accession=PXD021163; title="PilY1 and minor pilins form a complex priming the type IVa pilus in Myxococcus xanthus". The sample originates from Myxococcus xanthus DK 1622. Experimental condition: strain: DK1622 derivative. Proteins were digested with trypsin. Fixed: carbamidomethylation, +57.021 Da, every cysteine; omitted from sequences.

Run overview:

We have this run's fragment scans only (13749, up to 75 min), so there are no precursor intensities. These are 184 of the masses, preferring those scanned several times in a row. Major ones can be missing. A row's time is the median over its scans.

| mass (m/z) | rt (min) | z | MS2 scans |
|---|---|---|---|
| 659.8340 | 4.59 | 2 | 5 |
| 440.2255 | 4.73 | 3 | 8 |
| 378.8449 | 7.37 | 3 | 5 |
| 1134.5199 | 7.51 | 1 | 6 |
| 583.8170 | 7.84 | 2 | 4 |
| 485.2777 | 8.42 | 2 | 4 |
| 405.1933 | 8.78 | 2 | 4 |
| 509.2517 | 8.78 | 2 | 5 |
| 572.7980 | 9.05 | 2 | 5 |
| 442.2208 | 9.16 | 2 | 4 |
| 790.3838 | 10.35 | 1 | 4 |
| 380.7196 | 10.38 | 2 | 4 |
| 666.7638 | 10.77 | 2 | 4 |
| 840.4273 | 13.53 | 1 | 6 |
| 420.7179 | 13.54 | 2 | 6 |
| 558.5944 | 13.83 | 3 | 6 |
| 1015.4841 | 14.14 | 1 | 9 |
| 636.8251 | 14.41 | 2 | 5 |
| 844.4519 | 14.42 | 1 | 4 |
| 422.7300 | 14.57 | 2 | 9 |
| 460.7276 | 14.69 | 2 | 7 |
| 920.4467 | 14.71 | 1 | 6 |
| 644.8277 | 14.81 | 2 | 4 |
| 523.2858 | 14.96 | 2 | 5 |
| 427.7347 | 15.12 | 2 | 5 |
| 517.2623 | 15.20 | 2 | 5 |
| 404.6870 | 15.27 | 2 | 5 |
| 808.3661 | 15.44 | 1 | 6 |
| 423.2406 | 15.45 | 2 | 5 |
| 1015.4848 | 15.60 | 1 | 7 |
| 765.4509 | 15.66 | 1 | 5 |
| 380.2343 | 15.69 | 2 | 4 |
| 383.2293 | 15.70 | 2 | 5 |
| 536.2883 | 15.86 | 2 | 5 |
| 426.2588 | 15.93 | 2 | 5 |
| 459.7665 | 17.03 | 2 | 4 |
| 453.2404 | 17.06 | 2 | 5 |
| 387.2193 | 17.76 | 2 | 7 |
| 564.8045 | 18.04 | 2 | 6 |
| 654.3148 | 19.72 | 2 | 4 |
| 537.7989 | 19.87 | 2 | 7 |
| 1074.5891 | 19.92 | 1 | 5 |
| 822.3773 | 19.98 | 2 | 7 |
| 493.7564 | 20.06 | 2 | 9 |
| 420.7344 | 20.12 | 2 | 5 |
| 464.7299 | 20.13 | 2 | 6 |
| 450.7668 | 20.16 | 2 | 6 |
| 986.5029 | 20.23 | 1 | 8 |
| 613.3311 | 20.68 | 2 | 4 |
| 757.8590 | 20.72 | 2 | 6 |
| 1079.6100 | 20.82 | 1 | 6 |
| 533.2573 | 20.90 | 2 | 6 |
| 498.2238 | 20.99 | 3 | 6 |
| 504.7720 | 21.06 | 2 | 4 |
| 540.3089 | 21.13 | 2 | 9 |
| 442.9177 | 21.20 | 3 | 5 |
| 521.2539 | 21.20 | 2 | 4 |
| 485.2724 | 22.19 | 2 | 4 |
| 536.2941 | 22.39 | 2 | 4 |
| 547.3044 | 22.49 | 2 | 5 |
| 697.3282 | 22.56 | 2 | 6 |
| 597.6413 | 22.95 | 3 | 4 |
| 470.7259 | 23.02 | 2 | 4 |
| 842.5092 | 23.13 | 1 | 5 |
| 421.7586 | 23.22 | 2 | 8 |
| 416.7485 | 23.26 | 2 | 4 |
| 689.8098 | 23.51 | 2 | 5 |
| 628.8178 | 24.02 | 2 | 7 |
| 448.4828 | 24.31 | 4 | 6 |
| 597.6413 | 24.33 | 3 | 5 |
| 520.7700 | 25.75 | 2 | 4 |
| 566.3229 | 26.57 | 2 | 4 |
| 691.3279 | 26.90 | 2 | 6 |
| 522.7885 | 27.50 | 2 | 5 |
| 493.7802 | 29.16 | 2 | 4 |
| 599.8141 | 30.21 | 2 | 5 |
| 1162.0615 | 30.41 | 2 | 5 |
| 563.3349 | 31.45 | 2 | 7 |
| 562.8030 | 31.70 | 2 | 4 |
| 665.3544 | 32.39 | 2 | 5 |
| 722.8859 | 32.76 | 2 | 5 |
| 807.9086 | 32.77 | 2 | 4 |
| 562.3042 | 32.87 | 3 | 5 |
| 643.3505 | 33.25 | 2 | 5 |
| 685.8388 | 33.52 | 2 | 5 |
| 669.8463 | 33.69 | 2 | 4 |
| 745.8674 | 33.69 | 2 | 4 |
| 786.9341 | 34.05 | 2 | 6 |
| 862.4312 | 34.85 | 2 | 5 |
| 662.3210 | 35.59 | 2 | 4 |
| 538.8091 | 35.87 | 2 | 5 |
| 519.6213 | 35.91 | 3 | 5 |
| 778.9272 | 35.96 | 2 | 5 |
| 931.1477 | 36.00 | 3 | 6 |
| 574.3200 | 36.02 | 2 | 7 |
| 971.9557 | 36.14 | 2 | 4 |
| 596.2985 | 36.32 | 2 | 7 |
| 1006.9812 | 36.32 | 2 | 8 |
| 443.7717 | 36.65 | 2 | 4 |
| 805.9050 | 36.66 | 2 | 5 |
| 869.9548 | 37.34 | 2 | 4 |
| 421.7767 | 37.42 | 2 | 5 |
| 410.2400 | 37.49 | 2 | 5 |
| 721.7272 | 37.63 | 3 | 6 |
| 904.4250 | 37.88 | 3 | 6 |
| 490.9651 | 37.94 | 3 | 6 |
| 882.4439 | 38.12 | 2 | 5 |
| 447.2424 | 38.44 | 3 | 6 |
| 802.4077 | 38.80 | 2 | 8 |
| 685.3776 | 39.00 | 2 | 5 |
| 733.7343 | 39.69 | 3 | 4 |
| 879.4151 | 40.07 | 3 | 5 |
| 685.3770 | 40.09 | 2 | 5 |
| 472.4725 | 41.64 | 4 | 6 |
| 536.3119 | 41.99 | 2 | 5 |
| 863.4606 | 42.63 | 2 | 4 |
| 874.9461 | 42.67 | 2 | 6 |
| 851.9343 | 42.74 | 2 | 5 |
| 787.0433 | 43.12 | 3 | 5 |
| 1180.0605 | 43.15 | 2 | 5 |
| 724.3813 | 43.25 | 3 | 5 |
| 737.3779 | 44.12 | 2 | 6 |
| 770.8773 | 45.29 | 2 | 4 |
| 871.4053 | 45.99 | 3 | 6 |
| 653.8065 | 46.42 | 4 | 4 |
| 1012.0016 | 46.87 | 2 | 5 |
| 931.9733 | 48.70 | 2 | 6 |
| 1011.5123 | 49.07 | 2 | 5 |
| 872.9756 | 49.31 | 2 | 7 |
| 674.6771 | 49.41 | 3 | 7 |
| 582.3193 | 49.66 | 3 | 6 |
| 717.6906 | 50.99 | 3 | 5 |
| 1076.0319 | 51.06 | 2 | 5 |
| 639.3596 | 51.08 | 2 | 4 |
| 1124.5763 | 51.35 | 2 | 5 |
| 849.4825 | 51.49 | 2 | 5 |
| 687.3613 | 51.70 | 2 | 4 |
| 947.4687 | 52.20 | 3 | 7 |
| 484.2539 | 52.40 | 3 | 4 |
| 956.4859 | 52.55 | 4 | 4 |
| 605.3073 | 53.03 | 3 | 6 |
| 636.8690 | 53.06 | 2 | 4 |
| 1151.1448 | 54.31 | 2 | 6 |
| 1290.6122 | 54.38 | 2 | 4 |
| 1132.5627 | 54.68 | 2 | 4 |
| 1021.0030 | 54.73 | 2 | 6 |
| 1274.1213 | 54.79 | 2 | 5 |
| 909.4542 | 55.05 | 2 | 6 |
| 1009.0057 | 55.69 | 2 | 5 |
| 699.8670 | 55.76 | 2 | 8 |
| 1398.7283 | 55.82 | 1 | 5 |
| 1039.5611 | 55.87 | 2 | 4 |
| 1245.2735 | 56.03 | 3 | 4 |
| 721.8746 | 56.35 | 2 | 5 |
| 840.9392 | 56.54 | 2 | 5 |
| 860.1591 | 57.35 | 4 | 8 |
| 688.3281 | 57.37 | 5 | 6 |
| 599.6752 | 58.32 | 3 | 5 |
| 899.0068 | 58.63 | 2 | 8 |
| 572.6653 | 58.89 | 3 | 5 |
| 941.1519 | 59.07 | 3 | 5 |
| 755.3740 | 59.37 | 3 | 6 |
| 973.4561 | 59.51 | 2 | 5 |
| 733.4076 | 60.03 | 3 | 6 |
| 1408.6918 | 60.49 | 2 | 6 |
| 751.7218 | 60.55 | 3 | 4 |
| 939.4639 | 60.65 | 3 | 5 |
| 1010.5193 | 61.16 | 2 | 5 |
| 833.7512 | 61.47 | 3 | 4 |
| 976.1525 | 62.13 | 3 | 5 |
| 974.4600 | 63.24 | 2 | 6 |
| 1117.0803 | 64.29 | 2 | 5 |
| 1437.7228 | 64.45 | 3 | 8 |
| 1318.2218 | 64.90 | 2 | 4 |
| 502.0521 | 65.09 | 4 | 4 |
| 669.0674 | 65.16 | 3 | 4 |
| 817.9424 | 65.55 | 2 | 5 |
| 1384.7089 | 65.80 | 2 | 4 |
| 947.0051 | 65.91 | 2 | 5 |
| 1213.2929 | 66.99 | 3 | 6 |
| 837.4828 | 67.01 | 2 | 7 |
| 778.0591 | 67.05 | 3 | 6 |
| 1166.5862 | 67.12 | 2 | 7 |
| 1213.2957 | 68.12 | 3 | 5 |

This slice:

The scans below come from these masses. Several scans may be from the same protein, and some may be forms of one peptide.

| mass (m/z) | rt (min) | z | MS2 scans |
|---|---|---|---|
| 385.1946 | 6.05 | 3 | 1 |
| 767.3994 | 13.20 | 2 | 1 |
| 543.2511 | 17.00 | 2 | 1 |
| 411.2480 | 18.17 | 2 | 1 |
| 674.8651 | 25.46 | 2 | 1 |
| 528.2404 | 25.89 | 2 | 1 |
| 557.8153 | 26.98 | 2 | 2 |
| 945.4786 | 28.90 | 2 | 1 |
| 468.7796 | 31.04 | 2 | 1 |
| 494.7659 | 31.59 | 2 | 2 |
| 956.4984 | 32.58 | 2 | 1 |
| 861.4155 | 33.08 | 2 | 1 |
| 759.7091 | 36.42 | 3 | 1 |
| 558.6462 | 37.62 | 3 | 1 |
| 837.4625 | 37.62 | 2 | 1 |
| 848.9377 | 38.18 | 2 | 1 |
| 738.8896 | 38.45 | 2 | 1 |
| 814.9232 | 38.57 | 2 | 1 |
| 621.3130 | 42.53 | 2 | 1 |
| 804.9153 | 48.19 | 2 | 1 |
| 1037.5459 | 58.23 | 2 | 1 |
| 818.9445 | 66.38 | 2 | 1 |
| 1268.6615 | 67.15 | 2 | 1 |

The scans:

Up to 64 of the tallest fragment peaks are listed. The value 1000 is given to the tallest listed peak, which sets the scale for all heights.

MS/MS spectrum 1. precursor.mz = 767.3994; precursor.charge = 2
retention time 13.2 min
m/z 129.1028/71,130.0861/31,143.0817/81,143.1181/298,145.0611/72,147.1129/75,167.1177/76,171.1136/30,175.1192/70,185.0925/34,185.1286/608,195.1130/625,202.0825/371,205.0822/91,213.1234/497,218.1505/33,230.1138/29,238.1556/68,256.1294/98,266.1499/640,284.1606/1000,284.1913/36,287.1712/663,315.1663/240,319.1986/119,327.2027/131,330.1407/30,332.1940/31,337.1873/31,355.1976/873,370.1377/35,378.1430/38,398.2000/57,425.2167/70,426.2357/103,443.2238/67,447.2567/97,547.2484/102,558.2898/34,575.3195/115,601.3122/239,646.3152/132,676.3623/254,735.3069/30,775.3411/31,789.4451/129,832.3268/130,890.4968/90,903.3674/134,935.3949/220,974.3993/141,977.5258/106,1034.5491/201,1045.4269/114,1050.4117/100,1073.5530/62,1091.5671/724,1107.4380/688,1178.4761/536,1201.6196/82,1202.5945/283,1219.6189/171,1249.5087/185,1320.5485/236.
Best hit: SGGIQGGSTLTQQTAK
Reliability: 0.99
Competing matches: nothing close
Protein: Penicillin-binding protein 1A (MXAN_5911, Q1CZX5)
Identified fragments: y11 at 1091.5671, a4 at 287.1712, b3 at 202.0825, y12-NH3 at 1202.5945, y6 at 676.3623, b4 at 315.1663, y12-H2O++ at 601.3122, y10 at 1034.5491, y12 at 1219.6189, y7 at 789.4451, y3 at 319.1986, y5 at 575.3195, y9 at 977.5258, y4 at 447.2567, y8 at 890.4968, y12-H2O at 1201.6196, y1 at 147.1129, b2 at 145.0611, y1-H2O at 129.1028, b5-H2O at 425.2167, b5 at 443.2238, y11-H2O at 1073.5530, y5-NH3 at 558.2898, y2 at 218.1505, y1-NH3 at 130.0861, internal-QGGS at 330.1407

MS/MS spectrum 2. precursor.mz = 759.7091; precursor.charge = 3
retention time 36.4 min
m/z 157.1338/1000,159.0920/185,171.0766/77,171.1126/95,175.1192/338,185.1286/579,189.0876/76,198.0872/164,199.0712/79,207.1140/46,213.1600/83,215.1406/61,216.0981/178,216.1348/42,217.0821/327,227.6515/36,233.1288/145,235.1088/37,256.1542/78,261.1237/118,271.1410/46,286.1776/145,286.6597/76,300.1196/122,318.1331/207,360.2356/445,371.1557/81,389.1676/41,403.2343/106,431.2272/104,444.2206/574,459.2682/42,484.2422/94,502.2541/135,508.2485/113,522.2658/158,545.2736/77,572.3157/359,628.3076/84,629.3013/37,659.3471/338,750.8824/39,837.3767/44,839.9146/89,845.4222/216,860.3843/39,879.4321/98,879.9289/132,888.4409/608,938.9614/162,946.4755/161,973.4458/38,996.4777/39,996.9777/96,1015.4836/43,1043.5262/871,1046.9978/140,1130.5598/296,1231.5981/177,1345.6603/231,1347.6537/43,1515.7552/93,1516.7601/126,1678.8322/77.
Best hit: ALTDTPYGLNTSPTWSPDGKR
Reliability: 0.99
Competing matches: nothing close
Protein: Tol-Pal system protein TolB (tolB, Q1D0D0)
Identified fragments: a2 at 157.1338, y9 at 1043.5262, y16++ at 888.4409, b2 at 185.1286, y3 at 360.2356, y5 at 572.3157, y1 at 175.1192, y6 at 659.3471, internal-TD at 217.0821, y10 at 1130.5598, y12 at 1345.6603, y7 at 845.4222, imm W at 159.0920, internal-NT at 216.0981, y11 at 1231.5981, internal-NT-H2O at 198.0872, y17++ at 938.9614, y8 at 946.4755, y9++ at 522.2658, b3 at 286.1776, internal-PY-CO at 233.1288, y19++ at 1046.9978, b5 at 502.2541, y16-NH3++ at 879.9289, y14 isotope at 1516.7601, internal-SPD at 300.1196, internal-PY at 261.1237, internal-PYGL at 431.2272, y16-H2O++ at 879.4321, internal-GL at 171.1126, b5-H2O at 484.2422, y14 at 1515.7552, y15++ at 839.9146, internal-TD-H2O at 199.0712, internal-TS-H2O at 171.0766, internal-PYGLN at 545.2736, y15 at 1678.8322, internal-TS at 189.0876, y5++ at 286.6597, internal-LT at 215.1406, y18++ at 996.4777

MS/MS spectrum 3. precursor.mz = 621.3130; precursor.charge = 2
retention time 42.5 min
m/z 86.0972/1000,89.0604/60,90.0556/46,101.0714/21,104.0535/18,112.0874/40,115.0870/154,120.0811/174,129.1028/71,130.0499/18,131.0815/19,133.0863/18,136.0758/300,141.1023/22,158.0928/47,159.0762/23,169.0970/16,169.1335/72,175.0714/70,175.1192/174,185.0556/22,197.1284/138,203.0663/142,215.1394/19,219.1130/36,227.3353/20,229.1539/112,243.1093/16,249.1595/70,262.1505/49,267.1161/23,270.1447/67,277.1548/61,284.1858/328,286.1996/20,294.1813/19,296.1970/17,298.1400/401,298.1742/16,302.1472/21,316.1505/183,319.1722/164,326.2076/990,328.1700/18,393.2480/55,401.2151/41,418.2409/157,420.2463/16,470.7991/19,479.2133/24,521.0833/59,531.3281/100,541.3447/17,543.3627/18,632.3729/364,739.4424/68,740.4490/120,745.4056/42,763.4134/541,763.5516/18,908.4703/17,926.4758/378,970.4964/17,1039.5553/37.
Best hit: DSLYMTIVGSR
Reliability: 0.99
Competing matches: nothing close
Protein: Gliding motility protein MglB (mglB, Q1DB03)
Identified fragments: imm L/I at 86.0972, y7 at 763.4134, b3-H2O at 298.1400, y8 at 926.4758, y6 at 632.3729, imm Y at 136.0758, b3 at 316.1505, y1 at 175.1192, y3 at 319.1722, y4 at 418.2409, b2 at 203.0663, internal-TI-H2O at 197.1284, y5 at 531.3281, a2 at 175.0714, internal-LY-CO at 249.1595, internal-LY at 277.1548, y2 at 262.1505, y1-NH3 at 158.0928, y7-H2O at 745.4056, y4-NH3 at 401.2151, imm R-NH3 at 112.0874, y9 at 1039.5553, b4 at 479.2133, b2-H2O at 185.0556, y3-NH3 at 302.1472, internal-TI at 215.1394, imm M at 104.0535, y8-H2O at 908.4703

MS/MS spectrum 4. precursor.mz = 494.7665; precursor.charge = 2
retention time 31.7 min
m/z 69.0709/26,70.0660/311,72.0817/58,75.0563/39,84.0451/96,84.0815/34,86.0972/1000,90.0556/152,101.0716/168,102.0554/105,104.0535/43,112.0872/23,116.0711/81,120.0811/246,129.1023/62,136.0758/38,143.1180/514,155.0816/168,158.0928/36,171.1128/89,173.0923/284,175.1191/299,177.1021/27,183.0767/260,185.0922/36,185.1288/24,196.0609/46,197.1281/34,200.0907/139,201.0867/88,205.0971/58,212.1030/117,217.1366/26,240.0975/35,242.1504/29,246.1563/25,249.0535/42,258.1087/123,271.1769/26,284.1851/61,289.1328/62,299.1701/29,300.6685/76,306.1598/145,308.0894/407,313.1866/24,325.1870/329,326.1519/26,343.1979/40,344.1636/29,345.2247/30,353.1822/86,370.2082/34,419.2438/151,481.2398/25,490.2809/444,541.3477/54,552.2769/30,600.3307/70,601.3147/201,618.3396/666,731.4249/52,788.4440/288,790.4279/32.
Best hit: EAGIQALMR
Reliability: 0.99
Competing matches: nothing close
Protein: Peptidyl-dipeptidase Dcp (dcp, Q1DA16)
Identified fragments: imm L/I at 86.0972, y5 at 618.3396, internal-GI-CO at 143.1180, y4 at 490.2809, y1 at 175.1191, y7 at 788.4440, a2 at 173.0923, b2-H2O at 183.0767, y5-NH3 at 601.3147, imm Q at 101.0716, y3 at 419.2438, y2 at 306.1598, b3 at 258.1087, a1 at 102.0554, imm E-H2O at 84.0451, internal-GI at 171.1128, b2 at 201.0867, b4-H2O at 353.1822, y2-NH3 at 289.1328, y6 at 731.4249, imm M at 104.0535, y1-NH3 at 158.0928, b3-H2O at 240.0975, internal-AGIQ at 370.2082, b6-H2O at 552.2769, internal-IQ at 242.1504, internal-GIQ at 299.1701, b5-H2O at 481.2398, internal-AL at 185.1288, internal-IQA at 313.1866, imm R-NH3 at 112.0872

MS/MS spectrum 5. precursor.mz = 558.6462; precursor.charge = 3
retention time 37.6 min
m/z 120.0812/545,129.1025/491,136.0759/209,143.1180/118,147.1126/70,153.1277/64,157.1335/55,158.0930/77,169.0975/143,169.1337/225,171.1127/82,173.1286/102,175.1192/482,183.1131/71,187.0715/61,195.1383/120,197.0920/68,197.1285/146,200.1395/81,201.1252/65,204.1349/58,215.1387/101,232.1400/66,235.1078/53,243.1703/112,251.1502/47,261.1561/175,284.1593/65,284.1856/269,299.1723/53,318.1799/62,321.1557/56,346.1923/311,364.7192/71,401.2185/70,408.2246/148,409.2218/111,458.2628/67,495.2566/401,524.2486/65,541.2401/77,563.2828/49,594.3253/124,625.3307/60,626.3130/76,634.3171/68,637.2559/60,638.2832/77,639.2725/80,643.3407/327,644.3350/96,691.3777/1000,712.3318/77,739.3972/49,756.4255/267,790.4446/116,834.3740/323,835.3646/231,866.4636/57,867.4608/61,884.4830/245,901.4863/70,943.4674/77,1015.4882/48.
Best hit: KTLDQGIQVPVSFGGK
Reliability: 0.99
Competing matches: nothing close
Protein: Adventurous gliding motility protein AglU (aglU, Q1D806)
Identified fragments: y7 at 691.3777, imm F at 120.0812, y1-H2O at 129.1025, y5 at 495.2566, b6 at 643.3407, y7++ at 346.1923, b7 at 756.4255, b8 at 884.4830, internal-VP-CO at 169.1337, y3 at 261.1561, y4 at 408.2246, internal-VP at 197.1285, y6 at 594.3253, internal-GI-CO at 143.1180, y8 at 790.4446, internal-TL at 215.1387, internal-GI at 171.1127, b6-NH3 at 626.3130, y9-NH3 at 901.4863, y1 at 147.1126, b4 at 458.2628, internal-PVS at 284.1593, b8-NH3 at 867.4608, b6-H2O at 625.3307, y2 at 204.1349, internal-QGI at 299.1723, internal-SF at 235.1078, b7-NH3 at 739.3972

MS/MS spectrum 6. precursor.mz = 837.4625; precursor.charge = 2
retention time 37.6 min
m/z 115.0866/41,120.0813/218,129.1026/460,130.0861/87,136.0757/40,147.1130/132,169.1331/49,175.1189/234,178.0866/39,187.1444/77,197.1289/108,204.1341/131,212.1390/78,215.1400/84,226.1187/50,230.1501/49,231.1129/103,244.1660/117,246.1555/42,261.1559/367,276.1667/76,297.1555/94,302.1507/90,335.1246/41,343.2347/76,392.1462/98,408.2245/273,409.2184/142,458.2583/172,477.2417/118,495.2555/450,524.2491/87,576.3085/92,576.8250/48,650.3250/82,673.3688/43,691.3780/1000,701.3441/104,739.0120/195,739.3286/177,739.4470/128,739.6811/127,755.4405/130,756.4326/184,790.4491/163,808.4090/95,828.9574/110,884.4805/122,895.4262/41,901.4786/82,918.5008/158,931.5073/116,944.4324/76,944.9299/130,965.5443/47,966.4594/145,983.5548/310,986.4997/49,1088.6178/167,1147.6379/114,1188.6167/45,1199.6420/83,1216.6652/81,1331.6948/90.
Same neutral mass as scan 5, at another charge and at about the same time. The peaks in common include that scan's b8, y1, y2, y3, y4, y5, y7 and y8.
Best hit: KTLDQGIQVPVSFGGK
Reliability: 0.99
Competing matches: nothing close
Protein: Adventurous gliding motility protein AglU (aglU, Q1D806)
Identified fragments: y7 at 691.3780, y1-H2O at 129.1026, y5 at 495.2555, y3 at 261.1559, b9 at 983.5548, y4 at 408.2245, imm F at 120.0813, b7 at 756.4326, b4 at 458.2583, y11 at 1088.6178, y8 at 790.4491, y9 at 918.5008, y1 at 147.1130, y2 at 204.1341, b8 at 884.4805, y5-H2O at 477.2417, precursor-NH3++ at 828.9574, internal-VP at 197.1289, y6-H2O at 576.3085, y13 at 1331.6948, y1-NH3 at 130.0861, internal-TL at 215.1400, y12-NH3 at 1199.6420, y9-NH3 at 901.4786, y12 at 1216.6652, b2-H2O at 212.1390, internal-TL-CO at 187.1444, b3 at 343.2347, b2 at 230.1501, internal-VP-CO at 169.1331, b9-H2O at 965.5443, y7-H2O at 673.3688

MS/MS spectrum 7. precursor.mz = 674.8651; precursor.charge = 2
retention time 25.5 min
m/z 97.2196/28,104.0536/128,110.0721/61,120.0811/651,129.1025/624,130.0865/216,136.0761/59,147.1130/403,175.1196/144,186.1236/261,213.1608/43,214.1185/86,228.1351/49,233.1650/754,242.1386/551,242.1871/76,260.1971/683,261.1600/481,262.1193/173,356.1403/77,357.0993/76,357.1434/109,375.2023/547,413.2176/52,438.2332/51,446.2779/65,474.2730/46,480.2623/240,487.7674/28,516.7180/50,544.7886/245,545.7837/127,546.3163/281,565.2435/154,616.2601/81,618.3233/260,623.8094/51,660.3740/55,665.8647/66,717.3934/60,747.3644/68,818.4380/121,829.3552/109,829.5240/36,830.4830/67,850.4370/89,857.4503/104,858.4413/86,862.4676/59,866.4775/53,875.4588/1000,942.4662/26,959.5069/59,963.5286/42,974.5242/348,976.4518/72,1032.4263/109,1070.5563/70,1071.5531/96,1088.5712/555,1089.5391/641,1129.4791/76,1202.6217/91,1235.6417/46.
Best hit: LFNVGTGREDLK
Reliability: 0.99
Competing matches: nothing close
Protein: Tol-Pal system protein TolB (tolB, Q1D0D0)
Identified fragments: y8 at 875.4588, a2 at 233.1650, y2 at 260.1971, imm F at 120.0811, b10 at 1089.5391, y1-H2O at 129.1025, y10 at 1088.5712, b3 at 375.2023, b2 at 261.1600, y1 at 147.1130, internal-NV-CO at 186.1236, y11++ at 618.3233, y10++ at 544.7886, y1-NH3 at 130.0865, internal-FN at 262.1193, y7 at 818.4380, y8-H2O at 857.4503, y10-NH3 at 1071.5531, b11 at 1202.6217, internal-NV at 214.1185, y2-H2O at 242.1871, y10-H2O at 1070.5563, precursor-H2O++ at 665.8647, a4 at 446.2779, y6 at 717.3934, y5 at 660.3740, y8++ at 438.2332, b4 at 474.2730, y11 at 1235.6417, y9++ at 487.7674

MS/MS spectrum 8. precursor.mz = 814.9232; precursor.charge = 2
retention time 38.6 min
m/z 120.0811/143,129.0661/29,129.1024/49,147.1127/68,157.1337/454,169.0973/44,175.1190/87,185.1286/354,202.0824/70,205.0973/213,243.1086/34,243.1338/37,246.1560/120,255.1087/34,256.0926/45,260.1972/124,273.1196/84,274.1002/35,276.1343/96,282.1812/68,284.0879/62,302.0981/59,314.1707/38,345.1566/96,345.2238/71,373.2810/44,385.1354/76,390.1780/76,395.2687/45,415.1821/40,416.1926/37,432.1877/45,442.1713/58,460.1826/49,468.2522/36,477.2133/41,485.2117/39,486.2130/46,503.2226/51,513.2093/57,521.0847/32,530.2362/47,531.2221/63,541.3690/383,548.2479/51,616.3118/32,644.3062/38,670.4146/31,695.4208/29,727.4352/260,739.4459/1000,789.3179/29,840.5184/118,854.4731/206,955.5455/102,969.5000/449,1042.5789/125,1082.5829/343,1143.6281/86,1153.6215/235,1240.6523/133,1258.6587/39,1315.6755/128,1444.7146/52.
Best hit: ALEGDTSDIGEPAILK
Reliability: 0.99
Competing matches: nothing close
Protein: Elongation factor Tu 2 (tuf2, Q1D776) (or a close relative)
Identified fragments: a2 at 157.1337, y5 at 541.3690, b2 at 185.1286, y7 at 727.4352, y12-H2O at 1240.6523, y13 at 1315.6755, y10 at 1042.5789, y2 at 260.1972, y8 at 840.5184, y9 at 955.5455, y11 at 1143.6281, y1 at 147.1127, internal-PAI at 282.1812, internal-EGD-H2O at 284.0879, internal-EGD at 302.0981, y14 at 1444.7146, y1-H2O at 129.1024, internal-PAIL at 395.2687, y3 at 373.2810, internal-LEGD at 415.1821, y12 at 1258.6587, b3 at 314.1707, y6 at 670.4146
Probably mixed in: FGANSAIDDPTPVVAR (2+), giving y1 at 175.1190, b2 at 205.0973, y2 at 246.1560, b3 at 276.1343, y3 at 345.2238, b4 at 390.1780, b6 at 548.2479, y7 at 739.4459, y8 at 854.4731, y9 at 969.5000, y10 at 1082.5829, y11 at 1153.6215

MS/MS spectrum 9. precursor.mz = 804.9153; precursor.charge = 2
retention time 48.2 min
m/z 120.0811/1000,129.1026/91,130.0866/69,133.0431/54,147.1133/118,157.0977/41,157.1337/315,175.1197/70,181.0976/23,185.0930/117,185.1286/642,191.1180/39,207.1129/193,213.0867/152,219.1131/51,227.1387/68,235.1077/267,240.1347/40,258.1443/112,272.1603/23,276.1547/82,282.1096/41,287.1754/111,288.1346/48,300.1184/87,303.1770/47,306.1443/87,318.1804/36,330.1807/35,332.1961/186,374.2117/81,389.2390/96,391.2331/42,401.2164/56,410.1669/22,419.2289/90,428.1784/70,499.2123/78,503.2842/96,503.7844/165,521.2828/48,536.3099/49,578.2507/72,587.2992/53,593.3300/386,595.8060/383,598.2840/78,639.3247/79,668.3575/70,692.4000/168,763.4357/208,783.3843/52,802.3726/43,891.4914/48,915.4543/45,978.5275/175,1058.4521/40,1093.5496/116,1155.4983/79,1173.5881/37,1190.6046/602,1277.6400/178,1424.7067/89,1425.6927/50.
Best hit: LAFSPDSQAVGFLEK
Reliability: 0.99
Competing matches: nothing close
Protein: Adventurous gliding motility protein AglU (aglU, Q1D806)
Identified fragments: imm F at 120.0811, b2 at 185.1286, y11 at 1190.6046, y5 at 593.3300, y11++ at 595.8060, a2 at 157.1337, internal-FS at 235.1077, y7 at 763.4357, internal-FS-CO at 207.1129, b3 at 332.1961, y12 at 1277.6400, y9 at 978.5275, y6 at 692.4000, internal-PD at 213.0867, y1 at 147.1133, internal-SP at 185.0930, y10 at 1093.5496, y2-H2O at 258.1443, y3 at 389.2390, y1-H2O at 129.1026, b4 at 419.2289, y13 at 1424.7067, internal-AFS at 306.1443, internal-SPD at 300.1184, y2 at 276.1547, y12++ at 639.3247, internal-PDSQA at 499.2123, internal-PDSQAV at 598.2840, internal-PDSQ at 428.1784, y1-NH3 at 130.0866, b4-H2O at 401.2164, y11-NH3++ at 587.2992, internal-AF at 219.1131, y4 at 536.3099, y8 at 891.4914, internal-AFS-H2O at 288.1346, a4 at 391.2331, internal-VG at 157.0977, internal-SPD-H2O at 282.1096, internal-AF-CO at 191.1180, y11-NH3 at 1173.5881, internal-GFL at 318.1804

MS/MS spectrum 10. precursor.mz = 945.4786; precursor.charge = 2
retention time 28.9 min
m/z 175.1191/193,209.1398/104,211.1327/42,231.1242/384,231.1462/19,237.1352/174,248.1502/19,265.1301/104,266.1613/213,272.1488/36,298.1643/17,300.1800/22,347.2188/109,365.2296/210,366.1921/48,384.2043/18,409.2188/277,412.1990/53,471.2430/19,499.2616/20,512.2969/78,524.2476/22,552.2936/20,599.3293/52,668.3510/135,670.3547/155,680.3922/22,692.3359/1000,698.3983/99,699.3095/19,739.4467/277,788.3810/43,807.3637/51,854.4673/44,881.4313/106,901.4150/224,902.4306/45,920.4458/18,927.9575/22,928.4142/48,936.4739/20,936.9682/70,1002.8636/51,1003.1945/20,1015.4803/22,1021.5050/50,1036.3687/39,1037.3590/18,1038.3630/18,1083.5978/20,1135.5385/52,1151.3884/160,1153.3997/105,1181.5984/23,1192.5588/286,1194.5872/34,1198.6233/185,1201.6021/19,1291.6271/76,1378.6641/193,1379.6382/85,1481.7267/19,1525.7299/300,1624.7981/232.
Best hit: KHVFSVGNTLDPADAYR
Reliability: 0.99
Competing matches: nothing close
Protein: Peptidyl-dipeptidase Dcp (dcp, Q1DA16)
Identified fragments: y6 at 692.3359, y14 at 1525.7299, y11 at 1192.5588, y3 at 409.2188, y15 at 1624.7981, b2 at 266.1613, b3 at 365.2296, y13 at 1378.6641, y1 at 175.1191, b11 at 1198.6233, internal-HV at 237.1352, b3-H2O at 347.2188, y16++ at 881.4313, internal-HV-CO at 209.1398, b6 at 698.3983, b4 at 512.2969, y12 at 1291.6271, precursor-NH3++ at 936.9682, b5 at 599.3293, y10 at 1135.5385, y7 at 807.3637, y8-H2O at 902.4306, b11-NH3 at 1181.5984, b6-H2O at 680.3922, y4 at 524.2476, b10 at 1083.5978, precursor-H2O++ at 936.4739, b14 at 1481.7267, b2-H2O at 248.1502, internal-HVF at 384.2043, y8 at 920.4458

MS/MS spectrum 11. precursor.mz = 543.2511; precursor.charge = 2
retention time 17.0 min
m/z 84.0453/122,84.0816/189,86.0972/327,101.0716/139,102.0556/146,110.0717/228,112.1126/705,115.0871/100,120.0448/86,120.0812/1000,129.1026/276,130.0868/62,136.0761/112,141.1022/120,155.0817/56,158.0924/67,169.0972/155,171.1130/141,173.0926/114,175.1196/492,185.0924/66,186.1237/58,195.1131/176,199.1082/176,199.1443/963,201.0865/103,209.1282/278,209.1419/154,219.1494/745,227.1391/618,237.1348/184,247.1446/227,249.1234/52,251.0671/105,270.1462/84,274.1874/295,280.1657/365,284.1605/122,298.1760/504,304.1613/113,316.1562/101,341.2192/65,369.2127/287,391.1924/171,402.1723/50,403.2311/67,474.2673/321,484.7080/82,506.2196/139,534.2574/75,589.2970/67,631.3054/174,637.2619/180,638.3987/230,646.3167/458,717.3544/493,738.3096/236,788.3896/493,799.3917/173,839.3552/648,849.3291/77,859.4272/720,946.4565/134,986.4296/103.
Best hit: VFTTMDSER
Reliability: 0.99
Competing matches: nothing close
Protein: Penicillin-binding protein 1A (MXAN_5911, Q1CZX5)
Identified fragments: imm F at 120.0812, a2 at 219.1494, y7 at 839.3552, y1 at 175.1196, y6 at 738.3096, b2 at 247.1446, y5 at 637.2619, y3 at 391.1924, imm E at 102.0556, y4 at 506.2196, imm E-H2O at 84.0453, y2 at 304.1613, y8 at 986.4296, y8-H2O++ at 484.7080, y1-NH3 at 158.0924

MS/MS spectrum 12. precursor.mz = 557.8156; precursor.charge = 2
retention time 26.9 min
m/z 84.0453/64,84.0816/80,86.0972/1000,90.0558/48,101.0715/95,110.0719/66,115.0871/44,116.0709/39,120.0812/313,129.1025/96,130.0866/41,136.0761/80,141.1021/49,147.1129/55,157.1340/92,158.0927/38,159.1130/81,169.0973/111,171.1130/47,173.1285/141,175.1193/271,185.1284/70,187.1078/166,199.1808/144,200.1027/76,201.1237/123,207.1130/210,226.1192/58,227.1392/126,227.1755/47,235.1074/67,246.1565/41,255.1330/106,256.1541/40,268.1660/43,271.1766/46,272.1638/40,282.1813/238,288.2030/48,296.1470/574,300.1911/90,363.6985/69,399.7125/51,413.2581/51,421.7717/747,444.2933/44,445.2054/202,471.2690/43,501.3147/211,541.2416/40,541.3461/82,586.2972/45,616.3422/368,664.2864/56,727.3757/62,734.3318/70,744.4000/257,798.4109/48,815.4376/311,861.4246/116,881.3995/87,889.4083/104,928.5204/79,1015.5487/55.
Best hit: VSLAQDGGVLR
Reliability: 0.99
Competing matches: nothing close
Protein: Tol-Pal system protein TolB (tolB, Q1D0D0)
Identified fragments: imm L/I at 86.0972, y6 at 616.3422, y8 at 815.4376, y1 at 175.1193, y7 at 744.4000, b3-H2O at 282.1813, y5 at 501.3147, b2 at 187.1078, internal-SL-CO at 173.1285, internal-SL at 201.1237, b2-H2O at 169.0973, imm Q at 101.0715, internal-LA-CO at 157.1340, b3 at 300.1911, a2 at 159.1130, y9 at 928.5204, internal-AQ at 200.1027, internal-LA at 185.1284, y7-H2O++ at 363.6985, imm Q-NH3 at 84.0453, y7-NH3 at 727.3757, y10 at 1015.5487, y8-NH3++ at 399.7125, y8-NH3 at 798.4109, y2 at 288.2030, y2-NH3 at 271.1766, y4 at 444.2933, y1-NH3 at 158.0927

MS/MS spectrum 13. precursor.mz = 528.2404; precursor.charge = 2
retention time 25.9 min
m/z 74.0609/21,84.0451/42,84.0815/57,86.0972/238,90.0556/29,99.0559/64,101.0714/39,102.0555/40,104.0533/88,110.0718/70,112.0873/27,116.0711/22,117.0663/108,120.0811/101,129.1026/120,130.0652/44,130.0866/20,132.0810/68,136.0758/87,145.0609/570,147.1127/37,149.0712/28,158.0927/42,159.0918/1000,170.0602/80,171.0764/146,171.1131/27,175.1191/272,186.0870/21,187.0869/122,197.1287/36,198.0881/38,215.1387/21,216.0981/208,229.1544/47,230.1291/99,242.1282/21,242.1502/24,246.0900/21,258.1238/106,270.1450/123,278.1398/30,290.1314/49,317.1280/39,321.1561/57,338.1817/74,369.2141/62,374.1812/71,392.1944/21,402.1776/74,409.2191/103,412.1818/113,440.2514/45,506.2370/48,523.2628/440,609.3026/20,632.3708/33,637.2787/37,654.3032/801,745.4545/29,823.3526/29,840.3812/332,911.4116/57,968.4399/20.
Best hit: SGAWMNAYR
Reliability: 0.99
Competing matches: nothing close
Protein: Peptidyl-dipeptidase Dcp (dcp, Q1DA16)
Identified fragments: imm W at 159.0918, y5 at 654.3032, b2 at 145.0609, y4 at 523.2628, y6 at 840.3812, y1 at 175.1191, b3 at 216.0981, y6-NH3++ at 412.1818, a2 at 117.0663, internal-AW at 258.1238, y3 at 409.2191, internal-AW-CO at 230.1291, imm M at 104.0533, imm Y at 136.0758, y2 at 338.1817, b4 at 402.1776, a4 at 374.1812, y7 at 911.4116, y2-NH3 at 321.1561, y4-NH3 at 506.2370, y1-NH3 at 158.0927, internal-MNA at 317.1280, b3-H2O at 198.0881, y5-NH3 at 637.2787, y6-NH3 at 823.3526, imm R-NH3 at 112.0873, internal-MN at 246.0900, internal-NA at 186.0870, y3-NH3 at 392.1944, y8 at 968.4399

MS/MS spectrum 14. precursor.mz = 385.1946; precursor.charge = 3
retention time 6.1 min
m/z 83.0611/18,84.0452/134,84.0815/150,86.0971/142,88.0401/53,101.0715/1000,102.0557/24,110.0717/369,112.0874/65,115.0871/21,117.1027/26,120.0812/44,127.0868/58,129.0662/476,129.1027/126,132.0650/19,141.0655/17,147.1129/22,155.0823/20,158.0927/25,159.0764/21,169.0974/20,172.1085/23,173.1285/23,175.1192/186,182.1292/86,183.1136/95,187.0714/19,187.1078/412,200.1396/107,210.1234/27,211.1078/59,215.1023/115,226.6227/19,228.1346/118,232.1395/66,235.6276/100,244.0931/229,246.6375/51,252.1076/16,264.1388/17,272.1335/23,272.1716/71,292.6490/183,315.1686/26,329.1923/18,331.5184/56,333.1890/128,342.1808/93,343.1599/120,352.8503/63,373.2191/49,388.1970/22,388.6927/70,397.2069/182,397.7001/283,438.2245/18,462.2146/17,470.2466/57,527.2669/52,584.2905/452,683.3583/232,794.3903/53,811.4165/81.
Best hit: GADVQVGGHTGR
Reliability: 0.99
Competing matches: nothing close
Protein: Penicillin-binding protein 1A (MXAN_5911, Q1CZX5)
Identified fragments: a2 at 101.0715, b2 at 129.0662, y6 at 584.2905, internal-DV-CO at 187.1078, imm H at 110.0717, y8-NH3++ at 397.7001, y7 at 683.3583, b3 at 244.0931, y1 at 175.1192, y6++ at 292.6490, y8-H2O++ at 397.2069, imm Q-NH3 at 84.0452, y3 at 333.1890, b4 at 343.1599, internal-VQ at 228.1346, internal-DV at 215.1023, internal-VQ-CO at 200.1396, y4++ at 235.6276, y7++ at 342.1808, y8 at 811.4165, y2 at 232.1395, imm R-NH3 at 112.0874, y4 at 470.2466, y8-NH3 at 794.3903, imm D at 88.0401, y5 at 527.2669, a4 at 315.1686, y1-NH3 at 158.0927, internal-TG at 159.0764, internal-AD at 187.0714, y4-H2O++ at 226.6227, internal-TG-H2O at 141.0655, y5++ at 264.1388, internal-GGH at 252.1076

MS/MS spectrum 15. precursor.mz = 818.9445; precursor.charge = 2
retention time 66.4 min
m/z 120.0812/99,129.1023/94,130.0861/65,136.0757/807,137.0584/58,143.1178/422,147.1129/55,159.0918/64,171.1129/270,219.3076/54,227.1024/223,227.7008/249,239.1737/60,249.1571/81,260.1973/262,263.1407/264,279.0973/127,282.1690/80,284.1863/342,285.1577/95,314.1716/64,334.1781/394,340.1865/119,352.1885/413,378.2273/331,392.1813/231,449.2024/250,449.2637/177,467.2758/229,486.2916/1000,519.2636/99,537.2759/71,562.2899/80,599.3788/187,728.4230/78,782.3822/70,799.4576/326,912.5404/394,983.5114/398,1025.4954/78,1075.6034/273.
Best hit: GLYDLYLAELPELK
Reliability: 0.99
Competing matches: nothing close
Protein: Adventurous gliding motility protein AglU (aglU, Q1D806)
Identified fragments: y4 at 486.2916, imm Y at 136.0757, a2 at 143.1178, b3 at 334.1781, y8 at 912.5404, y7 at 799.4576, y9 at 1075.6034, b2 at 171.1129, y2 at 260.1973, b4 at 449.2024, internal-LYD at 392.1813, internal-PE at 227.1024, y5 at 599.3788, internal-YD at 279.0973, internal-ELP at 340.1865, y1-H2O at 129.1023, b5 at 562.2899, y6 at 728.4230, y1-NH3 at 130.0861, internal-LAE at 314.1716, y1 at 147.1129

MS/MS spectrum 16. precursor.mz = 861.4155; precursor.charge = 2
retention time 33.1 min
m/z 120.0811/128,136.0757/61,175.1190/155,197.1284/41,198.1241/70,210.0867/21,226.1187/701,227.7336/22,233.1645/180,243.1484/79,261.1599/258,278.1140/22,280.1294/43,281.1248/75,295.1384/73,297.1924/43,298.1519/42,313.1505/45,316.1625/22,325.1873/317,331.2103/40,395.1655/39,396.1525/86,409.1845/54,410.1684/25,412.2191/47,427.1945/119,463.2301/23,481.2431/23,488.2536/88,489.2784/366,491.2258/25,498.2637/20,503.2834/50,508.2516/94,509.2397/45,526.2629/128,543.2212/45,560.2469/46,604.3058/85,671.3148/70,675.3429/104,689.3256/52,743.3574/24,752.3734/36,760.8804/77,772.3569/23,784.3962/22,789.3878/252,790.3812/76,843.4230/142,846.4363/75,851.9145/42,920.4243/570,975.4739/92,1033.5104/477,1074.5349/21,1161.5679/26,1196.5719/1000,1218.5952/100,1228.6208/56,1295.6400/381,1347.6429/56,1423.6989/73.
Best hit: GGSPQVYIMNADGTGVR
Reliability: 0.99
Competing matches: nothing close
Protein: Tol-Pal system protein TolB (tolB, Q1D0D0)
Identified fragments: y11 at 1196.5719, internal-PQ at 226.1187, y9 at 920.4243, y10 at 1033.5104, y12 at 1295.6400, y5 at 489.2784, internal-PQV at 325.1873, y8 at 789.3878, y1 at 175.1190, b6 at 526.2629, b5 at 427.1945, y7 at 675.3429, b6-H2O at 508.2516, internal-PQVY at 488.2536, y6 at 604.3058, y14++ at 760.8804, b4-H2O at 281.1248, y13 at 1423.6989, internal-SPQ-H2O at 295.1384, internal-PQ-CO at 198.1241, b7-H2O at 671.3148, imm Y at 136.0757, b5-H2O at 409.1845, b7 at 689.3256, internal-SPQV at 412.2191, internal-SPQ at 313.1505, b6-NH3 at 509.2397, y3 at 331.2103, y14-NH3++ at 752.3734, b5-NH3 at 410.1684, y8-NH3 at 772.3569, b8-H2O at 784.3962, a6 at 498.2637

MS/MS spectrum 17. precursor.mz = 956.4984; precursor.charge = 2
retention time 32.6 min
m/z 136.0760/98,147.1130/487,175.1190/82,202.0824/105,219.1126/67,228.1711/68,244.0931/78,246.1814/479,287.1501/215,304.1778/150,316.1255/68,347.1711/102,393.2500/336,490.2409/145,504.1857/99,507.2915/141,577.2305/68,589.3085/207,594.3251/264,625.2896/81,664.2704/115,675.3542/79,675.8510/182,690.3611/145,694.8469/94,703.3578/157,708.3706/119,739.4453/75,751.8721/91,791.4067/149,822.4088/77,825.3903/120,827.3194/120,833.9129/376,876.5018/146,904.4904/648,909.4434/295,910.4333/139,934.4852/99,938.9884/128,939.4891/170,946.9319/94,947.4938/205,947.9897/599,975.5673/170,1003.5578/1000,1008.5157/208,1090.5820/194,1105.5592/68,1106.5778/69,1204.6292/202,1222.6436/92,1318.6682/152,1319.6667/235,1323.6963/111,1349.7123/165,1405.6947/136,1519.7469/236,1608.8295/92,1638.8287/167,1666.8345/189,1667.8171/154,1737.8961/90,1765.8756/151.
Best hit: FRGEVTTIVSNNSNFVK
Reliability: 0.99
Competing matches: nothing close
Protein: Peptidyl-dipeptidase Dcp (dcp, Q1DA16)
Identified fragments: b9 at 1003.5578, b8 at 904.4904, precursor-NH3++ at 947.9897, y1 at 147.1130, y2 at 246.1814, b15++ at 833.9129, y3 at 393.2500, y8 at 909.4434, y5 at 594.3251, b14 at 1519.7469, b12 isotope at 1319.6667, b2-NH3 at 287.1501, y9 at 1008.5157, b5 at 589.3085, precursor-H2O++ at 947.4938, b11 at 1204.6292, b10 at 1090.5820, b15 at 1666.8345, a9 at 975.5673, a15 at 1638.8287, b13++ at 703.3578, b12 at 1318.6682, b16 at 1765.8756, b2 at 304.1778, b7 at 791.4067, b4 at 490.2409, b6 at 690.3611, y4 at 507.2915, b13 at 1405.6947, b15-NH3++ at 825.3903, y6 at 708.3706, y12 at 1323.6963, internal-SN at 202.0824, b13-NH3++ at 694.8469, y15 at 1608.8295, y11 at 1222.6436, b14-NH3++ at 751.8721, a16 at 1737.8961, y7 at 822.4088, y2-H2O at 228.1711, internal-SNN at 316.1255

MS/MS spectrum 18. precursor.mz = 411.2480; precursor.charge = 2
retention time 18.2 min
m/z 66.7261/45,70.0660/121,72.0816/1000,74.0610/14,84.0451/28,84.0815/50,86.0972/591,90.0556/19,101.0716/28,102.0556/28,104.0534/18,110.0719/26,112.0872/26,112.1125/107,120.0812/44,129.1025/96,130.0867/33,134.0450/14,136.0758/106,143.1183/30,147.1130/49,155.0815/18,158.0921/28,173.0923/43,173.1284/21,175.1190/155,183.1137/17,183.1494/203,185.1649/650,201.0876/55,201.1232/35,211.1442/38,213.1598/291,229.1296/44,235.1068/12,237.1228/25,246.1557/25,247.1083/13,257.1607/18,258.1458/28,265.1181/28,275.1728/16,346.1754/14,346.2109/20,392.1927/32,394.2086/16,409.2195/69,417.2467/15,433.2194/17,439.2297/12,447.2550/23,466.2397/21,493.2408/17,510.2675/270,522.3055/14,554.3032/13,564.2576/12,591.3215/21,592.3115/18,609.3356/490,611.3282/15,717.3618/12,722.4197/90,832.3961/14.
Best hit: VLVTYAR
Reliability: 0.99
Competing matches: nothing close
Protein: Adventurous gliding motility protein AglU (aglU, Q1D806)
Identified fragments: imm V at 72.0816, a2 at 185.1649, imm L/I at 86.0972, y5 at 609.3356, b2 at 213.1598, y4 at 510.2675, y1 at 175.1190, imm Y at 136.0758, y6 at 722.4197, y3 at 409.2195, y2-NH3 at 229.1296, internal-VT at 201.1232, y3-NH3 at 392.1927, y1-NH3 at 158.0921, internal-TY at 265.1181, imm R-NH3 at 112.0872, y2 at 246.1557, internal-TY-CO at 237.1228, internal-VT-CO at 173.1284, y5-H2O at 591.3215, y5-NH3 at 592.3115, internal-VT-H2O at 183.1137, y4-NH3 at 493.2408, imm T at 74.0610, internal-TY-H2O at 247.1083, internal-YA at 235.1068

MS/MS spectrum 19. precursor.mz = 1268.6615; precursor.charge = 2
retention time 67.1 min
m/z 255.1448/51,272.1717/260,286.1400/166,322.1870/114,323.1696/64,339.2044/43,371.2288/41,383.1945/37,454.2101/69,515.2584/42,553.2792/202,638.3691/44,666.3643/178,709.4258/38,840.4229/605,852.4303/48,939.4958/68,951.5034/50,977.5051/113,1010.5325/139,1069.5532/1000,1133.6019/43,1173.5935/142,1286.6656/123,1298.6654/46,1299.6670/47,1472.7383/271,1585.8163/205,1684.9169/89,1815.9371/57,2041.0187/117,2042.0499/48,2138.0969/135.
Best hit: LDGIPPQMVLGELYAVPVEGGEPR
Reliability: 0.99
Competing matches: nothing close
Protein: Adventurous gliding motility protein AglU (aglU, Q1D806)
Identified fragments: y20++ at 1069.5532, y8 at 840.4229, y14 at 1472.7383, y2 at 272.1717, y15 at 1585.8163, internal-PPQMV at 553.2792, internal-PPQMVL at 666.3643, b3 at 286.1400, y11 at 1173.5935, y10 at 1010.5325, y20 at 2138.0969, y12 at 1286.6656, internal-PPQM at 454.2101, y9 at 939.4958, internal-PPQ at 323.1696, y17 at 1815.9371, y2-NH3 at 255.1448, b9 at 951.5034, b8 at 852.4303, y5 at 515.2584, internal-DGIP at 383.1945

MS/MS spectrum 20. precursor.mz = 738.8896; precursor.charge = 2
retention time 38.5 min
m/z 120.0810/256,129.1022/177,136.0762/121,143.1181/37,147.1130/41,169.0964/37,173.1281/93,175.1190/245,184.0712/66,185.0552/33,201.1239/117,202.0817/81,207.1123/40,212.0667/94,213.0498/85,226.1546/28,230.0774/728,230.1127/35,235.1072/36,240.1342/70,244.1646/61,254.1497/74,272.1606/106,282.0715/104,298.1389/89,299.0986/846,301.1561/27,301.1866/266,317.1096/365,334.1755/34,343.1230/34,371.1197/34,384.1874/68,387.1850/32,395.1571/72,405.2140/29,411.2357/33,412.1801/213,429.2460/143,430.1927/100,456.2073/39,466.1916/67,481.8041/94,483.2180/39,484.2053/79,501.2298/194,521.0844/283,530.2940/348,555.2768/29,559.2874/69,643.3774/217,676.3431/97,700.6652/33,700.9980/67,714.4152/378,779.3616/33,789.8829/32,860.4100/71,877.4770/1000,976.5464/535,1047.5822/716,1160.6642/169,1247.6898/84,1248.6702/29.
Best hit: NDSLAVYAITQGPK
Reliability: 0.99
Competing matches: nothing close
Protein: Adventurous gliding motility protein AglU (aglU, Q1D806)
Identified fragments: y8 at 877.4770, b3-H2O at 299.0986, b2 at 230.0774, y10 at 1047.5822, y9 at 976.5464, y7 at 714.4152, b3 at 317.1096, y5 at 530.2940, y3 at 301.1866, y6 at 643.3774, b4-H2O at 412.1801, b5 at 501.2298, y1-H2O at 129.1022, y11 at 1160.6642, y4 at 429.2460, imm Y at 136.0762, internal-SL at 201.1239, internal-SLA at 272.1606, b4 at 430.1927, b2-H2O at 212.0667, internal-SL-CO at 173.1281, b2-NH3 at 213.0498, y12 at 1247.6898, a2 at 202.0817, b5-NH3 at 484.2053, internal-SLA-H2O at 254.1497, internal-TQGP at 384.1874, y2 at 244.1646, y1 at 147.1130, internal-YA-CO at 207.1123, b5-H2O at 483.2180, internal-YA at 235.1072, internal-TQ at 230.1127, internal-AVY at 334.1755, y4-H2O at 411.2357, internal-DSLA at 387.1850, internal-AVYA at 405.2140, y2-H2O at 226.1546

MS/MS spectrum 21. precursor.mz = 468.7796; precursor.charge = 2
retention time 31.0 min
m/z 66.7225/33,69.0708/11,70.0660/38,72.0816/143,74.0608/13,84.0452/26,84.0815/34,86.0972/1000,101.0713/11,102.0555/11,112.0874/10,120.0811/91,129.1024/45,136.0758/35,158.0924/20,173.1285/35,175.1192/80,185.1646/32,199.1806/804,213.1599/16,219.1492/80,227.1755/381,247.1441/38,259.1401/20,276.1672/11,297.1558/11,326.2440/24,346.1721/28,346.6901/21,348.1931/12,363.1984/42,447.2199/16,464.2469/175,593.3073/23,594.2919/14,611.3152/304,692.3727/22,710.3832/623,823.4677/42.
Best hit: LIVFTSTR
Reliability: 0.99
Competing matches: nothing close
Protein: Tol-Pal system protein TolB (tolB, Q1D0D0)
Identified fragments: imm L/I at 86.0972, a2 at 199.1806, y6 at 710.3832, b2 at 227.1755, y5 at 611.3152, y4 at 464.2469, imm V at 72.0816, imm F at 120.0811, y1 at 175.1192, internal-VF-CO at 219.1492, y7 at 823.4677, y3 at 363.1984, internal-VF at 247.1441, internal-IV-CO at 185.1646, y3-NH3 at 346.1721, b3 at 326.2440, y5-H2O at 593.3073, y6-H2O at 692.3727, y6-H2O++ at 346.6901, y1-NH3 at 158.0924, y2-NH3 at 259.1401, internal-IV at 213.1599, y4-NH3 at 447.2199, y5-NH3 at 594.2919, imm T at 74.0608, internal-VFT at 348.1931, y5-H2O++ at 297.1558, y2 at 276.1672, imm R-NH3 at 112.0874

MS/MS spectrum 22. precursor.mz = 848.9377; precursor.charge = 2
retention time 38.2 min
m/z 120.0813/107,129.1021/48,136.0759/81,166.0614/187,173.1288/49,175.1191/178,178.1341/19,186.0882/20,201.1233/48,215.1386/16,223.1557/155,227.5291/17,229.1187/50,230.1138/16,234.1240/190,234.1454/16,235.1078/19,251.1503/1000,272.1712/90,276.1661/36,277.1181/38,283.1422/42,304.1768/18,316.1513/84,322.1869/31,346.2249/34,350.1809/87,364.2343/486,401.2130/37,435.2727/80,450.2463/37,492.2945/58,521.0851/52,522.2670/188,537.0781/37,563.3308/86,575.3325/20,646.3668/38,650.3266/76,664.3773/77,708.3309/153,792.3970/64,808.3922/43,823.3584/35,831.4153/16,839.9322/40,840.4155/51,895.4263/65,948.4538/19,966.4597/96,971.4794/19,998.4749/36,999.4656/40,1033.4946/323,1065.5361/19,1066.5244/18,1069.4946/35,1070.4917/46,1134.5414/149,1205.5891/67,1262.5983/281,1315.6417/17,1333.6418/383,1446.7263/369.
Best hit: LHLAGATPIDADAFER
Reliability: 0.98
Competing matches: nothing close
Protein: Peptidyl-dipeptidase Dcp (dcp, Q1DA16)
Identified fragments: b2 at 251.1503, b3 at 364.2343, y13 at 1333.6418, y14 at 1446.7263, y9 at 1033.4946, y12 at 1262.5983, y4 at 522.2670, y1 at 175.1191, a2 at 223.1557, y6 at 708.3309, y10 at 1134.5414, imm F at 120.0813, b6 at 563.3308, b4 at 435.2727, b7 at 664.3773, y11 at 1205.5891, y15++ at 792.3970, b5 at 492.2945, precursor-NH3++ at 840.4155, internal-ID at 229.1187, internal-ID-CO at 201.1233, precursor-H2O++ at 839.9322, b7-H2O at 646.3668, internal-FE at 277.1181, y7 at 823.3584, b3-H2O at 346.2249, internal-HLA at 322.1869, internal-GAT at 230.1138

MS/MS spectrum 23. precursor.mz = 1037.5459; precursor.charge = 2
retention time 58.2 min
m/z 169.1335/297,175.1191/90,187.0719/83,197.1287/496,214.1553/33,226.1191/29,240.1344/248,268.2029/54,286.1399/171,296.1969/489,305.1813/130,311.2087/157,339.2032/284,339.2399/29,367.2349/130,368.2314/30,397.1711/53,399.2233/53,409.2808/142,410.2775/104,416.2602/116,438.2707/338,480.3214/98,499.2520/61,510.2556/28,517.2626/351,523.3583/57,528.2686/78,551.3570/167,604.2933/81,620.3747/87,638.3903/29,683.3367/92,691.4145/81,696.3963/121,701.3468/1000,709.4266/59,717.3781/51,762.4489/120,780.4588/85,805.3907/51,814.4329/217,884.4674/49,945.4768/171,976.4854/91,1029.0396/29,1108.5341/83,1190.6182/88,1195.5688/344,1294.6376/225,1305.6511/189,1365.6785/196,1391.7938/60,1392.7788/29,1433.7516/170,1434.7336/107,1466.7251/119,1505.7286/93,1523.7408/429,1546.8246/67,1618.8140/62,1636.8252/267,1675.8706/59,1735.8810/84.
Best hit: AAPVVLGTAVSYMLPSPDGTK
Reliability: 0.99
Competing matches: nothing close
Protein: Adventurous gliding motility protein AglU (aglU, Q1D806)
Identified fragments: y7 at 701.3468, internal-PV at 197.1287, internal-PVV at 296.1969, y15 at 1523.7408, y5 at 517.2626, y11 at 1195.5688, b5 at 438.2707, internal-PV-CO at 169.1335, b4 at 339.2032, y16 at 1636.8252, b3 at 240.1344, y12 at 1294.6376, y8 at 814.4329, y13 at 1365.6785, y9 at 945.4768, b6 at 551.3570, a4 at 311.2087, internal-PVVL at 409.2808, internal-APVV at 367.2349, y3 at 305.1813, b9-H2O at 762.4489, y14 at 1466.7251, a5 at 410.2775, y15-H2O at 1505.7286, y13++ at 683.3367, b9 at 780.4588, y17 at 1735.8810, y10 at 1108.5341, b8-H2O at 691.4145, y6 at 604.2933, y16-H2O at 1618.8140, y5-H2O at 499.2520, b8 at 709.4266, a6 at 523.3583, internal-PSPD at 397.1711, precursor-NH3++ at 1029.0396

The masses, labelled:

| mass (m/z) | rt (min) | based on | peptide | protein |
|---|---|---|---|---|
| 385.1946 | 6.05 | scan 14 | GADVQVGGHTGR | Penicillin-binding protein 1A (Q1CZX5) |
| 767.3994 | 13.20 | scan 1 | SGGIQGGSTLTQQTAK | Penicillin-binding protein 1A (Q1CZX5) |
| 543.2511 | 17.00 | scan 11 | VFTTMDSER | Penicillin-binding protein 1A (Q1CZX5) |
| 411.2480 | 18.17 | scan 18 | VLVTYAR | aglU |
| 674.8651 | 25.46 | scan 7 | LFNVGTGREDLK | tolB |
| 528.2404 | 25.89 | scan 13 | SGAWMNAYR | dcp |
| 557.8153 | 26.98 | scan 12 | VSLAQDGGVLR | tolB |
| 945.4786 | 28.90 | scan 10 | KHVFSVGNTLDPADAYR | dcp |
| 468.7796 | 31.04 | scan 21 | LIVFTSTR | tolB |
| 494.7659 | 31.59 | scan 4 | EAGIQALMR | dcp |
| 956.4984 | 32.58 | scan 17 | FRGEVTTIVSNNSNFVK | dcp |
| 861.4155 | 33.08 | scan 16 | GGSPQVYIMNADGTGVR | tolB |
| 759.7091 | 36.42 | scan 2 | ALTDTPYGLNTSPTWSPDGKR | tolB |
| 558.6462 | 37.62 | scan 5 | KTLDQGIQVPVSFGGK | aglU |
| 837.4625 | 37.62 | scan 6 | KTLDQGIQVPVSFGGK | aglU |
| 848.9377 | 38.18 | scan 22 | LHLAGATPIDADAFER | dcp |
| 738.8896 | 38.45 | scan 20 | NDSLAVYAITQGPK | aglU |
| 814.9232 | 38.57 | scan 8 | ALEGDTSDIGEPAILK | tuf2 (or a close relative) |
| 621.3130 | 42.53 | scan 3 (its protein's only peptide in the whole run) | DSLYMTIVGSR | mglB (rests on one peptide) |
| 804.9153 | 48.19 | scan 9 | LAFSPDSQAVGFLEK | aglU |
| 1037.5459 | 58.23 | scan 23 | AAPVVLGTAVSYMLPSPDGTK | aglU |
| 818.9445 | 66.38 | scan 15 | GLYDLYLAELPELK | aglU |
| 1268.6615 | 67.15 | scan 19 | LDGIPPQMVLGELYAVPVEGGEPR | aglU |

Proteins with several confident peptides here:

- Scans 1, 11 and 14: 3 peptides of Penicillin-binding protein 1A (MXAN_5911, Q1CZX5). These scans cover residues 128-143, 311-319 and 388-399 of its 843 residues.
- Scans 2, 7, 12, 16 and 21: 5 peptides of Tol-Pal system protein TolB (tolB, Q1D0D0). These scans cover residues 105-115, 120-131, 277-297, 305-321 and 386-393 of its 431 residues.
- Scans 4, 10, 13, 17 and 22: 5 peptides of Peptidyl-dipeptidase Dcp (dcp, Q1DA16). These scans cover residues 467-475, 480-496, 606-621, 689-705 and 711-719 of its 737 residues.
- Scans 5, 6, 9, 15, 18, 19, 20 and 23: 7 peptides of Adventurous gliding motility protein AglU (aglU, Q1D806). These scans cover residues 92-115, 162-182, 274-287, 341-355, 483-489 and 508-537 of its 547 residues.